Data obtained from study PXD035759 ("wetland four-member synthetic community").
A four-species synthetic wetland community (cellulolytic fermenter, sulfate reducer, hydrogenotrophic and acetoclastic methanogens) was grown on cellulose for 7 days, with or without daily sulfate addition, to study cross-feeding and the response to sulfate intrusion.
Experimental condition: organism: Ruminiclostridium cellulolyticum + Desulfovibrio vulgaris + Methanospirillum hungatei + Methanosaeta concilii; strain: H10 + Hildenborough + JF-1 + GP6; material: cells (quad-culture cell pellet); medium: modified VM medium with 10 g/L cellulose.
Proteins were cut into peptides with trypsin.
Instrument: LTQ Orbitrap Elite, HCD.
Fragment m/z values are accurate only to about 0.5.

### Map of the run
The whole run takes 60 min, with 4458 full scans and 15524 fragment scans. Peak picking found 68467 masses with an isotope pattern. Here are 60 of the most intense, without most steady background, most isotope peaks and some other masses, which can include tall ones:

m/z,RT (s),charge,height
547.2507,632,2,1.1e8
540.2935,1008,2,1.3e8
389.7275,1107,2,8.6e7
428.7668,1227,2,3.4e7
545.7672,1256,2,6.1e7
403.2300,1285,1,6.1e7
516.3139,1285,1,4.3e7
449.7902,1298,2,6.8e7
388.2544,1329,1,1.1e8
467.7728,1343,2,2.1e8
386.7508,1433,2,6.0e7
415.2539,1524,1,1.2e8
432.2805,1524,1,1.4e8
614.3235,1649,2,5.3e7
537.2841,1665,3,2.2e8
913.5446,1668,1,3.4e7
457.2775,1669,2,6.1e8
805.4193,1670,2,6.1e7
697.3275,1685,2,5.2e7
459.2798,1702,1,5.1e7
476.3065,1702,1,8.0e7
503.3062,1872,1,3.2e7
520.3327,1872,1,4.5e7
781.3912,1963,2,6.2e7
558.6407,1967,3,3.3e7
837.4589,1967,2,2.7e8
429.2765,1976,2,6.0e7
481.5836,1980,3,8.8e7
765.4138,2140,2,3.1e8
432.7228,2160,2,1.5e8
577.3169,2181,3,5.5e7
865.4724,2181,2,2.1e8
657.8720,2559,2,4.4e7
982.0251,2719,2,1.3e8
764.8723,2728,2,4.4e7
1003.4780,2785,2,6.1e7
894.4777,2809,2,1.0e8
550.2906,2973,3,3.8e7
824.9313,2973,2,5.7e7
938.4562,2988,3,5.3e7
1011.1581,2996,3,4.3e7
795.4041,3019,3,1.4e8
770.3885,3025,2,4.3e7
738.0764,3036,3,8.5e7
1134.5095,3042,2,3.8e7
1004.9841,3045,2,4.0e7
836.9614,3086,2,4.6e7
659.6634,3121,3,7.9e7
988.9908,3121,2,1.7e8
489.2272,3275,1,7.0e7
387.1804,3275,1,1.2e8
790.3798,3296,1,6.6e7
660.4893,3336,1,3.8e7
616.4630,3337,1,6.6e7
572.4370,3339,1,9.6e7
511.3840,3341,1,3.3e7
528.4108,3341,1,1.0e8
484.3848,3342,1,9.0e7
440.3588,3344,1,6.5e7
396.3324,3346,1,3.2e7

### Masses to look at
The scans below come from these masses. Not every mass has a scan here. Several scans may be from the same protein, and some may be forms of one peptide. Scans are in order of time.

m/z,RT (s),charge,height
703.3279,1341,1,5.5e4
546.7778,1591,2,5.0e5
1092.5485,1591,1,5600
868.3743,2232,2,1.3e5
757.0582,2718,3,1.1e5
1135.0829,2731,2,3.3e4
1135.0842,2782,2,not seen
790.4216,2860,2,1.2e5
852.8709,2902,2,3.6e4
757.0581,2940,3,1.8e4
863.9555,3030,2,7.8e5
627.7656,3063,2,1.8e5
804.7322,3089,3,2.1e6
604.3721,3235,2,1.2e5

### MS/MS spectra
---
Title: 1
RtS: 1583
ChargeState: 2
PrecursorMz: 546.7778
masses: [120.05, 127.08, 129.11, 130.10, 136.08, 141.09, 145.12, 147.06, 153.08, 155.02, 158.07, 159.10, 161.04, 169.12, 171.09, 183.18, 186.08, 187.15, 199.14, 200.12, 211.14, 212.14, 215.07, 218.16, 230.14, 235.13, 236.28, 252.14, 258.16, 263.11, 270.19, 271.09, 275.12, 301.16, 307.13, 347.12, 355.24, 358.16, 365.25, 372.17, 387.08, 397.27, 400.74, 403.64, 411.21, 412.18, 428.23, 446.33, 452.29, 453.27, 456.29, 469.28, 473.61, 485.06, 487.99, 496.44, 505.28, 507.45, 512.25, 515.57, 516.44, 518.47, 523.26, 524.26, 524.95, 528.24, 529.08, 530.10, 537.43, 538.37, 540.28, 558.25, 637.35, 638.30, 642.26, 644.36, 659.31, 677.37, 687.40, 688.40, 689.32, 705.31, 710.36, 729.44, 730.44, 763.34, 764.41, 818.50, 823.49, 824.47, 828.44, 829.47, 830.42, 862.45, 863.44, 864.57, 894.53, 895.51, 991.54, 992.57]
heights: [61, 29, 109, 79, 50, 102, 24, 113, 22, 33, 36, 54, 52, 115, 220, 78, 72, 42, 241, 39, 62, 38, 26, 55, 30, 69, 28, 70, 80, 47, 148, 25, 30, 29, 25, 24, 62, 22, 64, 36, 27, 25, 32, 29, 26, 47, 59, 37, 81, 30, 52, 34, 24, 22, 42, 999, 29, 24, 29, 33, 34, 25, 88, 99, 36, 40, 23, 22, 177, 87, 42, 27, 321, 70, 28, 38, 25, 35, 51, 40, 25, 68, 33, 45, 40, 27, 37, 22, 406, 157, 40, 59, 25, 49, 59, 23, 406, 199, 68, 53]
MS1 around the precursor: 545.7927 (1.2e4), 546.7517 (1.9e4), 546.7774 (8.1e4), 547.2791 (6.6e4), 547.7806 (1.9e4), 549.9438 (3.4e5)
Best candidate: TPAWNASFAK
Estimated confidence: confident
Assigned peaks: 120.05 = imm. F; 129.11 = y1-H2O; 147.06 = y1; 159.10 = imm. W; 171.09 = a2; 199.14 = b2; 218.16 = y2; 252.14 = b3-H2O; 270.19 = b3; 365.25 = y3; 428.23 = a4; 452.29 = y4; 453.27 = y4 iso1; 456.29 = b4; 496.44 = y9²⁺; 505.28 = y5-H2O; 523.26 = y5; 637.35 = y6; 638.30 = y6 iso1; 710.36 = b7-H2O; 823.49 = y7; 824.47 = y7 iso1; 894.53 = y8; 895.51 = y8 iso1; 991.54 = y9; 992.57 = y9 iso1

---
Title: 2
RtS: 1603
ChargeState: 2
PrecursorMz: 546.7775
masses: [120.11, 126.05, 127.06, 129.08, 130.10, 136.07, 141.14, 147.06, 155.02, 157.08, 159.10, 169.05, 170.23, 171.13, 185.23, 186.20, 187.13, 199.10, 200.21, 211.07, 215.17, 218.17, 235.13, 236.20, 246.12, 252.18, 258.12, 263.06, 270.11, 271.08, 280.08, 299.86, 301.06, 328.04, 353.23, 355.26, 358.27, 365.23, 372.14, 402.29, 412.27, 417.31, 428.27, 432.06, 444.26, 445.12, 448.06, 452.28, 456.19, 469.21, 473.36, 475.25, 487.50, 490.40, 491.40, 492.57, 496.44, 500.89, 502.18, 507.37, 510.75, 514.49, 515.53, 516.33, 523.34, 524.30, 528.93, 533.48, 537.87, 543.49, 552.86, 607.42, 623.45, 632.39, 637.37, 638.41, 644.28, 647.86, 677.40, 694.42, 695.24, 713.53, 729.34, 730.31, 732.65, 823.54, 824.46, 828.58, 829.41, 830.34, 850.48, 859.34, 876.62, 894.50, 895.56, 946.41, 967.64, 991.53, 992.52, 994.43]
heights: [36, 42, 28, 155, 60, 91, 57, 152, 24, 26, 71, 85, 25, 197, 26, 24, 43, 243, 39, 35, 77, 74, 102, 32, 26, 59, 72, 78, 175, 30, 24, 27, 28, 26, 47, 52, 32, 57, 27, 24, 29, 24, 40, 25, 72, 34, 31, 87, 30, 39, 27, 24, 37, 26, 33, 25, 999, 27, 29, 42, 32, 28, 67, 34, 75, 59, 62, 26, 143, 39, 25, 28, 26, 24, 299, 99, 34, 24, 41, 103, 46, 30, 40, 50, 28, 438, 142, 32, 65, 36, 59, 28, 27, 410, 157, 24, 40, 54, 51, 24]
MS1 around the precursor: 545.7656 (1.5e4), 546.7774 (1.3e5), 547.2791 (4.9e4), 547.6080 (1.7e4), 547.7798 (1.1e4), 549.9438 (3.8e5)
Same precursor as scan 1 and at about the same time. Shared peaks include scan 1's y3, y4, y5, y6, y7, y8, y9 and y9²⁺.
Best candidate: TPAWNASFAK
Estimated confidence: confident
Assigned peaks: 120.11 = imm. F; 129.08 = y1-H2O; 147.06 = y1; 159.10 = imm. W; 171.13 = a2; 199.10 = b2; 218.17 = y2; 252.18 = b3-H2O; 270.11 = b3; 365.23 = y3; 428.27 = a4; 452.28 = y4; 456.19 = b4; 496.44 = y9²⁺; 523.34 = y5; 537.87 = p-H2O²⁺; 637.37 = y6; 638.41 = y6 iso1; 823.54 = y7; 824.46 = y7 iso1; 894.50 = y8; 895.56 = y8 iso1; 946.41 = b9; 991.53 = y9

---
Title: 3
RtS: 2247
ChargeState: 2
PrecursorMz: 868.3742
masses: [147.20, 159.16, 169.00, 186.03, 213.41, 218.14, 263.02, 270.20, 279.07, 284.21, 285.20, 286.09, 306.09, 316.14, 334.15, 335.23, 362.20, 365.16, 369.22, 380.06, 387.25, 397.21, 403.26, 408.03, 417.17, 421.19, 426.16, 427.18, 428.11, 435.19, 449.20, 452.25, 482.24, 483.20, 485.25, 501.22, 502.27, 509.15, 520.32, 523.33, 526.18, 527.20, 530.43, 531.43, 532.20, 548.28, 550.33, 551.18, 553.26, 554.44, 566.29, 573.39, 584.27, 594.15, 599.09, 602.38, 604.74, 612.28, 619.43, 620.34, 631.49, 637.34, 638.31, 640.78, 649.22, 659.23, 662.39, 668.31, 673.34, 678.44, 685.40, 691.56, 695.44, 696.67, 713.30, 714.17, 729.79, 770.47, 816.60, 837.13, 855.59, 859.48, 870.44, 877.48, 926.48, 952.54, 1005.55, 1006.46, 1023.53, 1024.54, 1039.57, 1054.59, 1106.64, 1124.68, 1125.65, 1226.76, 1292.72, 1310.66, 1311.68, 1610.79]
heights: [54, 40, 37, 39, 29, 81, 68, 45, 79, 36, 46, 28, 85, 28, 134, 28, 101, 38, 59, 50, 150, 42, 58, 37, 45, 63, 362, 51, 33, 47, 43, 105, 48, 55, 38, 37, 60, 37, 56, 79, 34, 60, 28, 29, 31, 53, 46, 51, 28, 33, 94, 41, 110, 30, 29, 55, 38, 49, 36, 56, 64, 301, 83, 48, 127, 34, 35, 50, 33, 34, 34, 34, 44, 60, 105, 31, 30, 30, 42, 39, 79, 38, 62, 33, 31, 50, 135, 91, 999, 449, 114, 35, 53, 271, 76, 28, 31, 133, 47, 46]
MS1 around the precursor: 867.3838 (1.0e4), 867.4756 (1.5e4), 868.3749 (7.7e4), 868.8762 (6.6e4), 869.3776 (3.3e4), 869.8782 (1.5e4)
Relative to scan 1, the neutral mass is about 643.19 Da heavier. Shared peaks include that scan's y1, y2, y3, y4, y5 and y6.
Best candidate: YDM(+15.99)WTPAW(+31.99)NASFAK
Estimated confidence: probable
Assigned peaks: 147.20 = y1; 159.16 = imm. W; 218.14 = y2; 279.07 = b2; 365.16 = y3; 426.16 = b3; 427.18 = b3 iso1; 452.25 = y4; 523.33 = y5; 584.27 = a4; 594.15 = b4-H2O; 612.28 = b4; 619.43 = y6-H2O; 620.34 = y6-NH3; 637.34 = y6; 638.31 = y6 iso1; 685.40 = a5; 713.30 = b5; 714.17 = b5 iso1; 926.48 = y8; 1005.55 = y9-H2O; 1023.53 = y9; 1024.54 = y9 iso1; 1106.64 = y10-H2O; 1124.68 = y10; 1125.65 = y10 iso1; 1292.72 = y11-H2O; 1310.66 = y11; 1311.68 = y11 iso1

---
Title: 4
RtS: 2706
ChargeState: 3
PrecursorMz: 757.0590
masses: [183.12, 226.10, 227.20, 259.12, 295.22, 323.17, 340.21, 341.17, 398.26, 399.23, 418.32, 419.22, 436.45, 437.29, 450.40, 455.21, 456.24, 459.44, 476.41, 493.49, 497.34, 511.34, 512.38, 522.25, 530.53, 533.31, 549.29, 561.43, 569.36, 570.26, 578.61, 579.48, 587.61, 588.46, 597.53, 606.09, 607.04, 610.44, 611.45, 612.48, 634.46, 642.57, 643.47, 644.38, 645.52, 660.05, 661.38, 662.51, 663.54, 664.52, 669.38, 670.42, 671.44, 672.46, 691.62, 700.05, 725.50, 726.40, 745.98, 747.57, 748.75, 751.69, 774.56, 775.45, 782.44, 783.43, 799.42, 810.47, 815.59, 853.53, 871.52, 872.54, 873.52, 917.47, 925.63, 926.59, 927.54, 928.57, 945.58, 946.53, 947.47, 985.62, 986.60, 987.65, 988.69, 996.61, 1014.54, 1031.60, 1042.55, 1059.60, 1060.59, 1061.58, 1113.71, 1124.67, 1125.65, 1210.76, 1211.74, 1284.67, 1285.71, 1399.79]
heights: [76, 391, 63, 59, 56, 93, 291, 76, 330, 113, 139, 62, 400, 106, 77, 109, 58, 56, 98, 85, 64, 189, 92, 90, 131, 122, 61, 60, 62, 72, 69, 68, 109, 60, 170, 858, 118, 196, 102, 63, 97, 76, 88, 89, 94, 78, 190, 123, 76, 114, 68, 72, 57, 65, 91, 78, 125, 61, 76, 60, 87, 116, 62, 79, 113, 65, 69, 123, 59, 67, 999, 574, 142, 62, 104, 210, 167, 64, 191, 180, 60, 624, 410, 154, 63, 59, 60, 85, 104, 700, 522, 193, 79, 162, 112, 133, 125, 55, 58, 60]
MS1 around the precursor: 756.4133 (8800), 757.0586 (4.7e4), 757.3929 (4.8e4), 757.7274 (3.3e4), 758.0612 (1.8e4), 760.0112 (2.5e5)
Best candidate: IFHIVDGYNPQNPIQDGTIK
Estimated confidence: confident
Assigned peaks: 398.26 = b3; 399.23 = b3 iso1; 418.32 = y4; 436.45 = y8²⁺; 511.34 = b4; 530.53 = b9²⁺; 533.31 = y5; 606.09 = y11²⁺; 610.44 = b5; 611.45 = b5 iso1; 644.38 = y6-NH3; 661.38 = y6; 700.05 = b12²⁺; 725.50 = b6; 726.40 = b6 iso1; 748.75 = b13²⁺; 774.56 = y7; 782.44 = b7; 783.43 = b7 iso1; 853.53 = y8-H2O; 871.52 = y8; 872.54 = y8 iso1; 926.59 = b16²⁺; 945.58 = b8; 985.62 = y9; 986.60 = y9 iso1; 1031.60 = a9; 1042.55 = b9-NH3; 1059.60 = b9; 1060.59 = b9 iso1; 1113.71 = y10; 1210.76 = y11; 1211.74 = y11 iso1; 1284.67 = b11

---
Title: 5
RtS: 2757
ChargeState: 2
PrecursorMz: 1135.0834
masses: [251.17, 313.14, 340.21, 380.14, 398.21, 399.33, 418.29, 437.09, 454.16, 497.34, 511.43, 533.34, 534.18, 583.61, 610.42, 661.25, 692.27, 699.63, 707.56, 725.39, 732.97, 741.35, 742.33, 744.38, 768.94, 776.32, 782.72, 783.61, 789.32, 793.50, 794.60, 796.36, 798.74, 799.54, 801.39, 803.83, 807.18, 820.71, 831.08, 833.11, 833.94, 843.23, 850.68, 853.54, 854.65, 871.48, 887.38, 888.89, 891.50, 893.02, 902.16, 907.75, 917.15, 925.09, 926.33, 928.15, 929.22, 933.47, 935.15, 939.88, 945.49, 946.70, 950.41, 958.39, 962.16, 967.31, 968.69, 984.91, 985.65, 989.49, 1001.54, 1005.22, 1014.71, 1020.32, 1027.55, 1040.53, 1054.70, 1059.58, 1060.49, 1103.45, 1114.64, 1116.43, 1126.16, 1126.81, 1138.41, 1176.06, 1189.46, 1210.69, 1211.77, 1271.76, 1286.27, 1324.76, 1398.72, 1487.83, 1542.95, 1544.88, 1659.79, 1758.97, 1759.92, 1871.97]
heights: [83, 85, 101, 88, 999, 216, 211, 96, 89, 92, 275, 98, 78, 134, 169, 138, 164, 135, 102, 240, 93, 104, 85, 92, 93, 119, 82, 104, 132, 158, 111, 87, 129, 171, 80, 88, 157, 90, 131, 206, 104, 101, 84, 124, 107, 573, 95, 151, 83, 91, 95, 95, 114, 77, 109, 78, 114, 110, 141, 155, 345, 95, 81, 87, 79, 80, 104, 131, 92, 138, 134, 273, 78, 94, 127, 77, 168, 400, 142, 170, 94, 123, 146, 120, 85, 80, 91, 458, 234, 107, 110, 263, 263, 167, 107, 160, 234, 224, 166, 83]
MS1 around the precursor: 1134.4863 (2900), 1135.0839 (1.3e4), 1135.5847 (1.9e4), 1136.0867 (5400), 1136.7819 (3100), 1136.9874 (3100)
Same neutral mass as scan 4, in a different charge state. Shared peaks include scan 4's b8, b9, y4, y5, y6, y8, y9 and y11.
Best candidate: IFHIVDGYNPQNPIQDGTIK
Estimated confidence: confident
Assigned peaks: 398.21 = b3; 399.33 = b3 iso1; 418.29 = y4; 511.43 = b4; 533.34 = y5; 610.42 = b5; 661.25 = y6; 725.39 = b6; 744.38 = y13²⁺; 853.54 = y8-H2O; 871.48 = y8; 945.49 = b8; 985.65 = y9; 1005.22 = y18²⁺; 1059.58 = b9; 1060.49 = b9 iso1; 1126.16 = p-H2O²⁺; 1210.69 = y11; 1211.77 = y11 iso1; 1324.76 = y12; 1398.72 = b12; 1487.83 = y13; 1544.88 = y14; 1659.79 = y15; 1758.97 = y16; 1759.92 = y16 iso1; 1871.97 = y17

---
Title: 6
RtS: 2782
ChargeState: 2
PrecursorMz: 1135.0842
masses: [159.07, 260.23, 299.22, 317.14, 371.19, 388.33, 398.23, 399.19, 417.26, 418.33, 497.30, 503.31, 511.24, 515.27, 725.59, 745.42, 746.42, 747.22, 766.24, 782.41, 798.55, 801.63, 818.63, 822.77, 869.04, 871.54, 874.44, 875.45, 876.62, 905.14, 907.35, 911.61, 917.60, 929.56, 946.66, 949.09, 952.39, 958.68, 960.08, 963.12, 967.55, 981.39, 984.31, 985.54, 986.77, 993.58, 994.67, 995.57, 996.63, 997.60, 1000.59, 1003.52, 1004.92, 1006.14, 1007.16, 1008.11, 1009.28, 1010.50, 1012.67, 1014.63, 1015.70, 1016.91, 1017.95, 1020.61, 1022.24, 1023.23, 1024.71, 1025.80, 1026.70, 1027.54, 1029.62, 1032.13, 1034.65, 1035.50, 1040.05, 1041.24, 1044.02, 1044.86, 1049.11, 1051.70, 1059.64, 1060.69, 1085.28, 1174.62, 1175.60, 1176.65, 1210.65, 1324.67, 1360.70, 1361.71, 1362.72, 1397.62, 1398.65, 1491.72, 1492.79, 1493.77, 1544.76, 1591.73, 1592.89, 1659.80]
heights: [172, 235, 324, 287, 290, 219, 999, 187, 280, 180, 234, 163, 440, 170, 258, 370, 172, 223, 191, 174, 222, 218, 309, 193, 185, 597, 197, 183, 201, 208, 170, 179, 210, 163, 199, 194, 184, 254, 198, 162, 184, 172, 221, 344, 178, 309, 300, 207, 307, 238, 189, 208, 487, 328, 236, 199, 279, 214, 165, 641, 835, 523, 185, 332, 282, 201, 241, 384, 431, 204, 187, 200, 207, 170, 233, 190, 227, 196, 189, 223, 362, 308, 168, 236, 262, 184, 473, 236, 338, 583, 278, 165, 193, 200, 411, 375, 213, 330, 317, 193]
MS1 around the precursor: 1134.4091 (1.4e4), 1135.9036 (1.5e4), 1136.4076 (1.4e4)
The same neutral mass as scan 4, in a different charge state. Recurring here: that scan's b3, b4, b7, b9, y8, y9 and y11.
Best candidate: IFHIVDGYNPQNPIQDGTIK
Estimated confidence: confident
Assigned peaks: 260.23 = y2; 398.23 = b3; 399.19 = b3 iso1; 511.24 = b4; 515.27 = y5-H2O; 782.41 = b7; 871.54 = y8; 967.55 = y9-H2O; 985.54 = y9; 1004.92 = y18²⁺; 1059.64 = b9; 1060.69 = b9 iso1; 1210.65 = y11; 1324.67 = y12; 1398.65 = b12; 1544.76 = y14; 1659.80 = y15

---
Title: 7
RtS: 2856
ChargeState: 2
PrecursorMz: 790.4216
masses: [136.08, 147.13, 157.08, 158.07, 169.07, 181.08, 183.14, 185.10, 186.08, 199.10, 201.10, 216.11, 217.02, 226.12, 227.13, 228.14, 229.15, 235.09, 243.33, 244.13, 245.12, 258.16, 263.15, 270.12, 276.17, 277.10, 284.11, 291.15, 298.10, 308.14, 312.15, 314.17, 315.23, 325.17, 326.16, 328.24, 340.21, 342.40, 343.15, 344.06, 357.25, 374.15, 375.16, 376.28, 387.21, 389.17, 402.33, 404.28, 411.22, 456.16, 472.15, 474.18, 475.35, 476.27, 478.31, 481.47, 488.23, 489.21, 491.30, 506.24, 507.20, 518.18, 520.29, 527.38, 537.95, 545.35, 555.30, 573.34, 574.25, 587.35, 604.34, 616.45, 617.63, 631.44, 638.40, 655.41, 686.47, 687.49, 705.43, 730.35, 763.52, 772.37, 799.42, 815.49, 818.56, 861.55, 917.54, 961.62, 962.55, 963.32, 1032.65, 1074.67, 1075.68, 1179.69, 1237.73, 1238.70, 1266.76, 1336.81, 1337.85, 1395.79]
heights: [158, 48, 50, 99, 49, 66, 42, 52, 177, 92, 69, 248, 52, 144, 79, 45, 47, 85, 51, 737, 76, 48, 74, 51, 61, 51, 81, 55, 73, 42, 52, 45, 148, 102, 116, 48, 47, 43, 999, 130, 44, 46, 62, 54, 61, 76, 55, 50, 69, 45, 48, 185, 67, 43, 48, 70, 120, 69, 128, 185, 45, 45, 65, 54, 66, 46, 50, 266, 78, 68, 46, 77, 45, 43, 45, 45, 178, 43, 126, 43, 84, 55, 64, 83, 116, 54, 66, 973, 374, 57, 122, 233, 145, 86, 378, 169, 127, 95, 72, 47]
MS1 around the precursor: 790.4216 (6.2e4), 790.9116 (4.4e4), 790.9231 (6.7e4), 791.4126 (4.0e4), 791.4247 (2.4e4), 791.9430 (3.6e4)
Best candidate: NEVYLPTFQVIEK
Estimated confidence: confident
Assigned peaks: 136.08 = imm. Y; 147.13 = y1; 216.11 = a2; 226.12 = b2-H2O; 244.13 = b2; 258.16 = y2-H2O; 276.17 = y2; 315.23 = a3; 325.17 = b3-H2O; 326.16 = b3-NH3; 343.15 = b3; 389.17 = y3; 478.31 = a4; 488.23 = b4-H2O; 506.24 = b4; 507.20 = b4 iso1; 616.45 = y5; 763.52 = y6; 799.42 = b7-H2O; 961.62 = y8; 962.55 = y8 iso1; 1074.67 = y9; 1075.68 = y9 iso1; 1237.73 = y10; 1238.70 = y10 iso1; 1336.81 = y11; 1337.85 = y11 iso1

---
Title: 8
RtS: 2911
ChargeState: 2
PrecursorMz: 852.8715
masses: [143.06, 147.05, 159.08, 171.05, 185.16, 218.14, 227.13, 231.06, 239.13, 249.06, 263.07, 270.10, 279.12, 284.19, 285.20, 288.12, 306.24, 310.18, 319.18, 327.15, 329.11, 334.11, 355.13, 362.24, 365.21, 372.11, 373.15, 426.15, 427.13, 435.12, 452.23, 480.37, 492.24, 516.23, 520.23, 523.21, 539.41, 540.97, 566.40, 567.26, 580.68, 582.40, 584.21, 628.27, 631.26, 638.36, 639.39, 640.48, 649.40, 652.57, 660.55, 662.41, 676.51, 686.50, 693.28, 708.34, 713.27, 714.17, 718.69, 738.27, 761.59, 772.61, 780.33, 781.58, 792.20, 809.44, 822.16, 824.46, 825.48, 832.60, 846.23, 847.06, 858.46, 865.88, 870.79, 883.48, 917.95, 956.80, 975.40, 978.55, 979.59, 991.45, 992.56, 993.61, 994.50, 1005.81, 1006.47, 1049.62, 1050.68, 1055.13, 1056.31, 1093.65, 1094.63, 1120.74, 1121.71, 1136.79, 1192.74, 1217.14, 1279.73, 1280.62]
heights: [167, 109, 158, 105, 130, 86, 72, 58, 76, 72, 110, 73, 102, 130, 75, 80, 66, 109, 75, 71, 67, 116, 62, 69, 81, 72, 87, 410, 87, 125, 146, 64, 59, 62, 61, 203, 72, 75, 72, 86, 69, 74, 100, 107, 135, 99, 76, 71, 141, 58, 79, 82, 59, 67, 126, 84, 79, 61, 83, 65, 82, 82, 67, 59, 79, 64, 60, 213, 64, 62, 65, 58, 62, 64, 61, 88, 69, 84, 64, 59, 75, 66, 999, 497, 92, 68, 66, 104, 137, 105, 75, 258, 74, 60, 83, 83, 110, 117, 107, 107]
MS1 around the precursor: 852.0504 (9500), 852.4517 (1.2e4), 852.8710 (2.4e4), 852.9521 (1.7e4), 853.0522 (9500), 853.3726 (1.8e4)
Compared with scan 3, this peptide measures about 31.01 Da lighter. Shared peaks include scan 3's b2, b3, b5, y1, y2, y3, y4 and y5. Shifted by that mass: scan 3's y9 to 992.56, y10 to 1093.65, y11 to 1279.73.
Best candidate: YDM(+15.99)WTPAWN(+0.98)ASFAK
Estimated confidence: confident
Assigned peaks: 147.05 = y1; 159.08 = imm. W; 218.14 = y2; 279.12 = b2; 365.21 = y3; 426.15 = b3; 427.13 = b3 iso1; 452.23 = y4; 523.21 = y5; 584.21 = a4; 638.36 = y6; 713.27 = b5; 792.20 = b6-H2O; 824.46 = y7; 825.48 = y7 iso1; 975.40 = y9-NH3; 992.56 = y9; 993.61 = y9 iso1; 1093.65 = y10; 1094.63 = y10 iso1; 1279.73 = y11; 1280.62 = y11 iso1

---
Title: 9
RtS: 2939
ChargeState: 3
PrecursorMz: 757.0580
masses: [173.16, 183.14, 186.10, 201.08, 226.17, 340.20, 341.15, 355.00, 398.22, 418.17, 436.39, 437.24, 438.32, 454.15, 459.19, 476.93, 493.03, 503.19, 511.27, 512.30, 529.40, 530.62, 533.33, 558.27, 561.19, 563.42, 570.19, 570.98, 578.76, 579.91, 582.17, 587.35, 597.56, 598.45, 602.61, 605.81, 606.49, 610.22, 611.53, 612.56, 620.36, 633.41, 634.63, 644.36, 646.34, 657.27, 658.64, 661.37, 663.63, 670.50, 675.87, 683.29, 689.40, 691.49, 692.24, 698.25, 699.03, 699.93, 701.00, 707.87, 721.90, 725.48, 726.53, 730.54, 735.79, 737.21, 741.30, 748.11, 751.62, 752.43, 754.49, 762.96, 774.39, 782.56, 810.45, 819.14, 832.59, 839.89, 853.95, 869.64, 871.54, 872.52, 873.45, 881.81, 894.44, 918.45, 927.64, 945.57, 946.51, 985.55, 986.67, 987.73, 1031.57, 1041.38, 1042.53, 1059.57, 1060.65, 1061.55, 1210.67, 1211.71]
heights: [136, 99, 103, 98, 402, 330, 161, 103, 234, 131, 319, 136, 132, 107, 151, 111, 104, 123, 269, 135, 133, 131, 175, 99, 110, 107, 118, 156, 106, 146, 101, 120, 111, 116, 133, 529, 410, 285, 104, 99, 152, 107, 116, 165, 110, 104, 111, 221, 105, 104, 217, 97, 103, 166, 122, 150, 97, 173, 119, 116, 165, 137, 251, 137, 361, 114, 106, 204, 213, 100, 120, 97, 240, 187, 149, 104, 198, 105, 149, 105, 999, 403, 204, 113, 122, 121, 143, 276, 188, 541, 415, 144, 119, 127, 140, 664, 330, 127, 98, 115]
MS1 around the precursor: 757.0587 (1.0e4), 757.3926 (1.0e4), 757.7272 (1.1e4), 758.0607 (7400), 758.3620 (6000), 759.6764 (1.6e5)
The same neutral mass as scan 5, in a different charge state, but 3 min later. Recurring here: that scan's b6, b8, b9, y5, y6, y8, y9 and y11.
Best candidate: IFHIVDGYNPQNPIQDGTIK
Estimated confidence: confident
Assigned peaks: 398.22 = b3; 436.39 = y8²⁺; 511.27 = b4; 533.33 = y5; 578.76 = b10²⁺; 605.81 = y11²⁺; 644.36 = y6-NH3; 661.37 = y6; 699.93 = b12²⁺; 725.48 = b6; 774.39 = y7; 871.54 = y8; 872.52 = y8 iso1; 945.57 = b8; 946.51 = b8 iso1; 985.55 = y9; 986.67 = y9 iso1; 1031.57 = a9; 1042.53 = b9-NH3; 1059.57 = b9; 1060.65 = b9 iso1; 1210.67 = y11

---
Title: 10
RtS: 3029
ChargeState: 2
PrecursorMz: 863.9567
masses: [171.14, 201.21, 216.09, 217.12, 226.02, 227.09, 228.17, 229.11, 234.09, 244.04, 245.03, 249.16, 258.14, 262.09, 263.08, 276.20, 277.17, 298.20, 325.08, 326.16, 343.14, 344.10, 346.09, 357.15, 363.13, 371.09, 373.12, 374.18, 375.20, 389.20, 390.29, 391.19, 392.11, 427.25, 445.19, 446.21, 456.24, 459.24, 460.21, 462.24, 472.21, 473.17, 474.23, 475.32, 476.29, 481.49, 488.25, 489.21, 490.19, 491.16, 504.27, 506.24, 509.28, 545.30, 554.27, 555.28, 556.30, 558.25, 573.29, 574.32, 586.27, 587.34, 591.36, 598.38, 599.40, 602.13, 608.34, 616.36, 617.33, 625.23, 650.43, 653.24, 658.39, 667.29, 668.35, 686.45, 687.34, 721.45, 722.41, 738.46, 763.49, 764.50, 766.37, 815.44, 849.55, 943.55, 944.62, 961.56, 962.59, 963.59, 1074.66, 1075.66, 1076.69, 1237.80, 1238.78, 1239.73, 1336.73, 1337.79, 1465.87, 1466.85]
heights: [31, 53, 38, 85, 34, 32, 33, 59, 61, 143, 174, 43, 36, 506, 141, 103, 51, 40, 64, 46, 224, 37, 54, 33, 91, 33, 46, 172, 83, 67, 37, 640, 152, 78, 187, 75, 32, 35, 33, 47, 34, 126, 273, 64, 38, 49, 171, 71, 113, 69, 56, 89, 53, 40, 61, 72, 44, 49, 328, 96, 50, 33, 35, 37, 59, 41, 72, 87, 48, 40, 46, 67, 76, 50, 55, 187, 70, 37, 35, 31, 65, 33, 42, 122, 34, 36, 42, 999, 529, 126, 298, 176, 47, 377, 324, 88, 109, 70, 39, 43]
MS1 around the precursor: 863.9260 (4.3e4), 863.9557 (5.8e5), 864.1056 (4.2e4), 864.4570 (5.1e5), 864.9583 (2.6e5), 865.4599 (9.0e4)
Against scan 7, the neutral mass is about 147.07 Da heavier. The peaks in common include scan 7's y2, y3, y5, y6, y8, y9, y10 and y11. Moved by the same mass: that scan's b2 to 391.19 (b3 here), b3 to 490.19 (b4 here), b4 to 653.24 (b5 here).
Best candidate: FNEVYLPTFQVIEK
Estimated confidence: confident
Assigned peaks: 234.09 = a2; 244.04 = b2-H2O; 245.03 = b2-NH3; 258.14 = y2-H2O; 262.09 = b2; 276.20 = y2; 363.13 = a3; 373.12 = b3-H2O; 374.18 = b3-NH3; 389.20 = y3; 391.19 = b3; 392.11 = b3 iso1; 462.24 = a4; 472.21 = b4-H2O; 473.17 = b4-NH3; 488.25 = y4; 489.21 = y4 iso1; 490.19 = b4; 598.38 = y5-H2O; 599.40 = y5-NH3; 616.36 = y5; 625.23 = a5; 653.24 = b5; 738.46 = a6; 763.49 = y6; 764.50 = y6 iso1; 766.37 = b6; 943.55 = y8-H2O; 944.62 = y8-NH3; 961.56 = y8; 962.59 = y8 iso1; 1074.66 = y9; 1075.66 = y9 iso1; 1237.80 = y10; 1238.78 = y10 iso1; 1336.73 = y11; 1337.79 = y11 iso1; 1465.87 = y12; 1466.85 = y12 iso1

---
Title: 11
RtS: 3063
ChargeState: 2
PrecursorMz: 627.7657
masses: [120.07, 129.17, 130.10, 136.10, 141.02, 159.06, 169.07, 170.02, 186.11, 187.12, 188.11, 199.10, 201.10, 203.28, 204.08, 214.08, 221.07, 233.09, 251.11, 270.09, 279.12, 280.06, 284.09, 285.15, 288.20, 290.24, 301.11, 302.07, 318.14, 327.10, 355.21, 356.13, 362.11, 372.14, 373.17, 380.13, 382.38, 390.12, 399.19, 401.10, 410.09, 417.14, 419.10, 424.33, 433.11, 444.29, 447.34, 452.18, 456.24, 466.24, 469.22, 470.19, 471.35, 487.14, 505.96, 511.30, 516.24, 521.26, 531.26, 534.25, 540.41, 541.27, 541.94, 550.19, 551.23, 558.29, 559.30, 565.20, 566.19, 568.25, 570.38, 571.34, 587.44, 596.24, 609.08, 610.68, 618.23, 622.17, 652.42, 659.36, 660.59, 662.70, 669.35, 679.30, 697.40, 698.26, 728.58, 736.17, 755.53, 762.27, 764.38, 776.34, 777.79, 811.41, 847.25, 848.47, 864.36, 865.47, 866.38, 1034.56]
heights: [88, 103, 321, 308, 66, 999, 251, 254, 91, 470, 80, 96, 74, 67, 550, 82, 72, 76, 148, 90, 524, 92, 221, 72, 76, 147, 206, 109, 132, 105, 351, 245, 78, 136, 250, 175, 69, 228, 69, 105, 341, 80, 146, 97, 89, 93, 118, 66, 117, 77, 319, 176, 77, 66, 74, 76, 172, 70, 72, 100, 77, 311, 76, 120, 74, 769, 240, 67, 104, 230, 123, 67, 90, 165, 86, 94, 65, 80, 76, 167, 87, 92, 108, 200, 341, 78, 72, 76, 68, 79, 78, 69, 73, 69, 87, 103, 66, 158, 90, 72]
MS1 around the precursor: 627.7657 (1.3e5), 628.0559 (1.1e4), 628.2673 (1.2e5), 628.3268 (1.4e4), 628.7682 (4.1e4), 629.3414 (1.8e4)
Best candidate: YDMWTPAWNA
Estimated confidence: confident
Assigned peaks: 159.06 = imm. W; 186.11 = y2-H2O; 187.12 = y2-NH3 or y3-NH3²⁺; 204.08 = y2; 251.11 = a2; 279.12 = b2; 372.14 = y3-H2O; 373.17 = y3-NH3; 390.12 = y3; 410.09 = b3; 541.27 = y5-NH3; 558.29 = y5; 559.30 = y5 iso1; 568.25 = a4; 596.24 = b4; 659.36 = y6; 679.30 = b5-H2O; 697.40 = b5; 698.26 = b5 iso1; 776.34 = b6-H2O; 847.25 = b7-H2O; 865.47 = b7; 866.38 = b7 iso1

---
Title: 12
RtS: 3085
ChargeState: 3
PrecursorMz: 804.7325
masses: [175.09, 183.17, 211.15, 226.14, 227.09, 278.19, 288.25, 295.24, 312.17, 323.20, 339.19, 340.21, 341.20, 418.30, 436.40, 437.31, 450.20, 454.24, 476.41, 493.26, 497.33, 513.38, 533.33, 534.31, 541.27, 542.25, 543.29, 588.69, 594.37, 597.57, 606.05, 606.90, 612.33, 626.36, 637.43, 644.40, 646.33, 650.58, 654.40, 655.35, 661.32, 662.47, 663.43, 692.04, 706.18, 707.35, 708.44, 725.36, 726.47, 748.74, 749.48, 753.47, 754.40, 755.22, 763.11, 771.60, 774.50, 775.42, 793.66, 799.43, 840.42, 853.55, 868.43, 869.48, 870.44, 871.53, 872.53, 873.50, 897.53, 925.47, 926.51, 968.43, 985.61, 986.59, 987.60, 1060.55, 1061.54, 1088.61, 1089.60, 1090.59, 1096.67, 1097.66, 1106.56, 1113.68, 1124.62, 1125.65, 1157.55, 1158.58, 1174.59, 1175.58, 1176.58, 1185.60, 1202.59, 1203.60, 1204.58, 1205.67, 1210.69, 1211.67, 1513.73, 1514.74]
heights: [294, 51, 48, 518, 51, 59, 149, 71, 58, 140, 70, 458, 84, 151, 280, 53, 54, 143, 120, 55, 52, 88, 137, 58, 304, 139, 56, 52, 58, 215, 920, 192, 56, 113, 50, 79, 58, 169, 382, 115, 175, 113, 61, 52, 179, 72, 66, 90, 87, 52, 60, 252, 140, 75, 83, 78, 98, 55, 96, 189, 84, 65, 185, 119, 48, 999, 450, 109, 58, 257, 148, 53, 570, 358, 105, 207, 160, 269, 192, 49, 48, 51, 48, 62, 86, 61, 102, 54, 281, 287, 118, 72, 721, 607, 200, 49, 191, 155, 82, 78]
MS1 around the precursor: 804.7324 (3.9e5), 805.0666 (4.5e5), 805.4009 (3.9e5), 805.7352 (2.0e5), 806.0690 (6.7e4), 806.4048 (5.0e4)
Best candidate: no reliable match

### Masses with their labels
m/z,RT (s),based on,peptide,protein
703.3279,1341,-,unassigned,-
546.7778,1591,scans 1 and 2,TPAWNASFAK,Extracellular solute-binding protein family 1 (B8I424)
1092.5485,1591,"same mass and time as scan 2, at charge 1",TPAWNASFAK,Extracellular solute-binding protein family 1 (B8I424)
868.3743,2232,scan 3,YDM(+15.99)WTPAW(+31.99)NASFAK,Extracellular solute-binding protein family 1 (B8I424)
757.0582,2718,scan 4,IFHIVDGYNPQNPIQDGTIK,Extracellular solute-binding protein family 1 (B8I424)
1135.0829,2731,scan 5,IFHIVDGYNPQNPIQDGTIK,Extracellular solute-binding protein family 1 (B8I424)
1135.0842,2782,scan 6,IFHIVDGYNPQNPIQDGTIK,Extracellular solute-binding protein family 1 (B8I424)
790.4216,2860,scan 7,NEVYLPTFQVIEK,Extracellular solute-binding protein family 1 (B8I424)
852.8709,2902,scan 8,YDM(+15.99)WTPAWN(+0.98)ASFAK,Extracellular solute-binding protein family 1 (B8I424)
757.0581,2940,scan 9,IFHIVDGYNPQNPIQDGTIK,Extracellular solute-binding protein family 1 (B8I424)
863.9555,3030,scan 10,FNEVYLPTFQVIEK,Extracellular solute-binding protein family 1 (B8I424)
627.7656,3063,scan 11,YDMWTPAWNA,Extracellular solute-binding protein family 1 (B8I424)
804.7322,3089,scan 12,unassigned,-
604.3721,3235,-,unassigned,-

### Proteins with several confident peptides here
- Scans 1, 2, 3, 4, 5, 6, 7, 8, 9, 10 and 11: 6 peptides of Extracellular solute-binding protein family 1 (Ccel_2112, B8I424). These scans cover residues 228-261 and 271-284 of its 449 residues.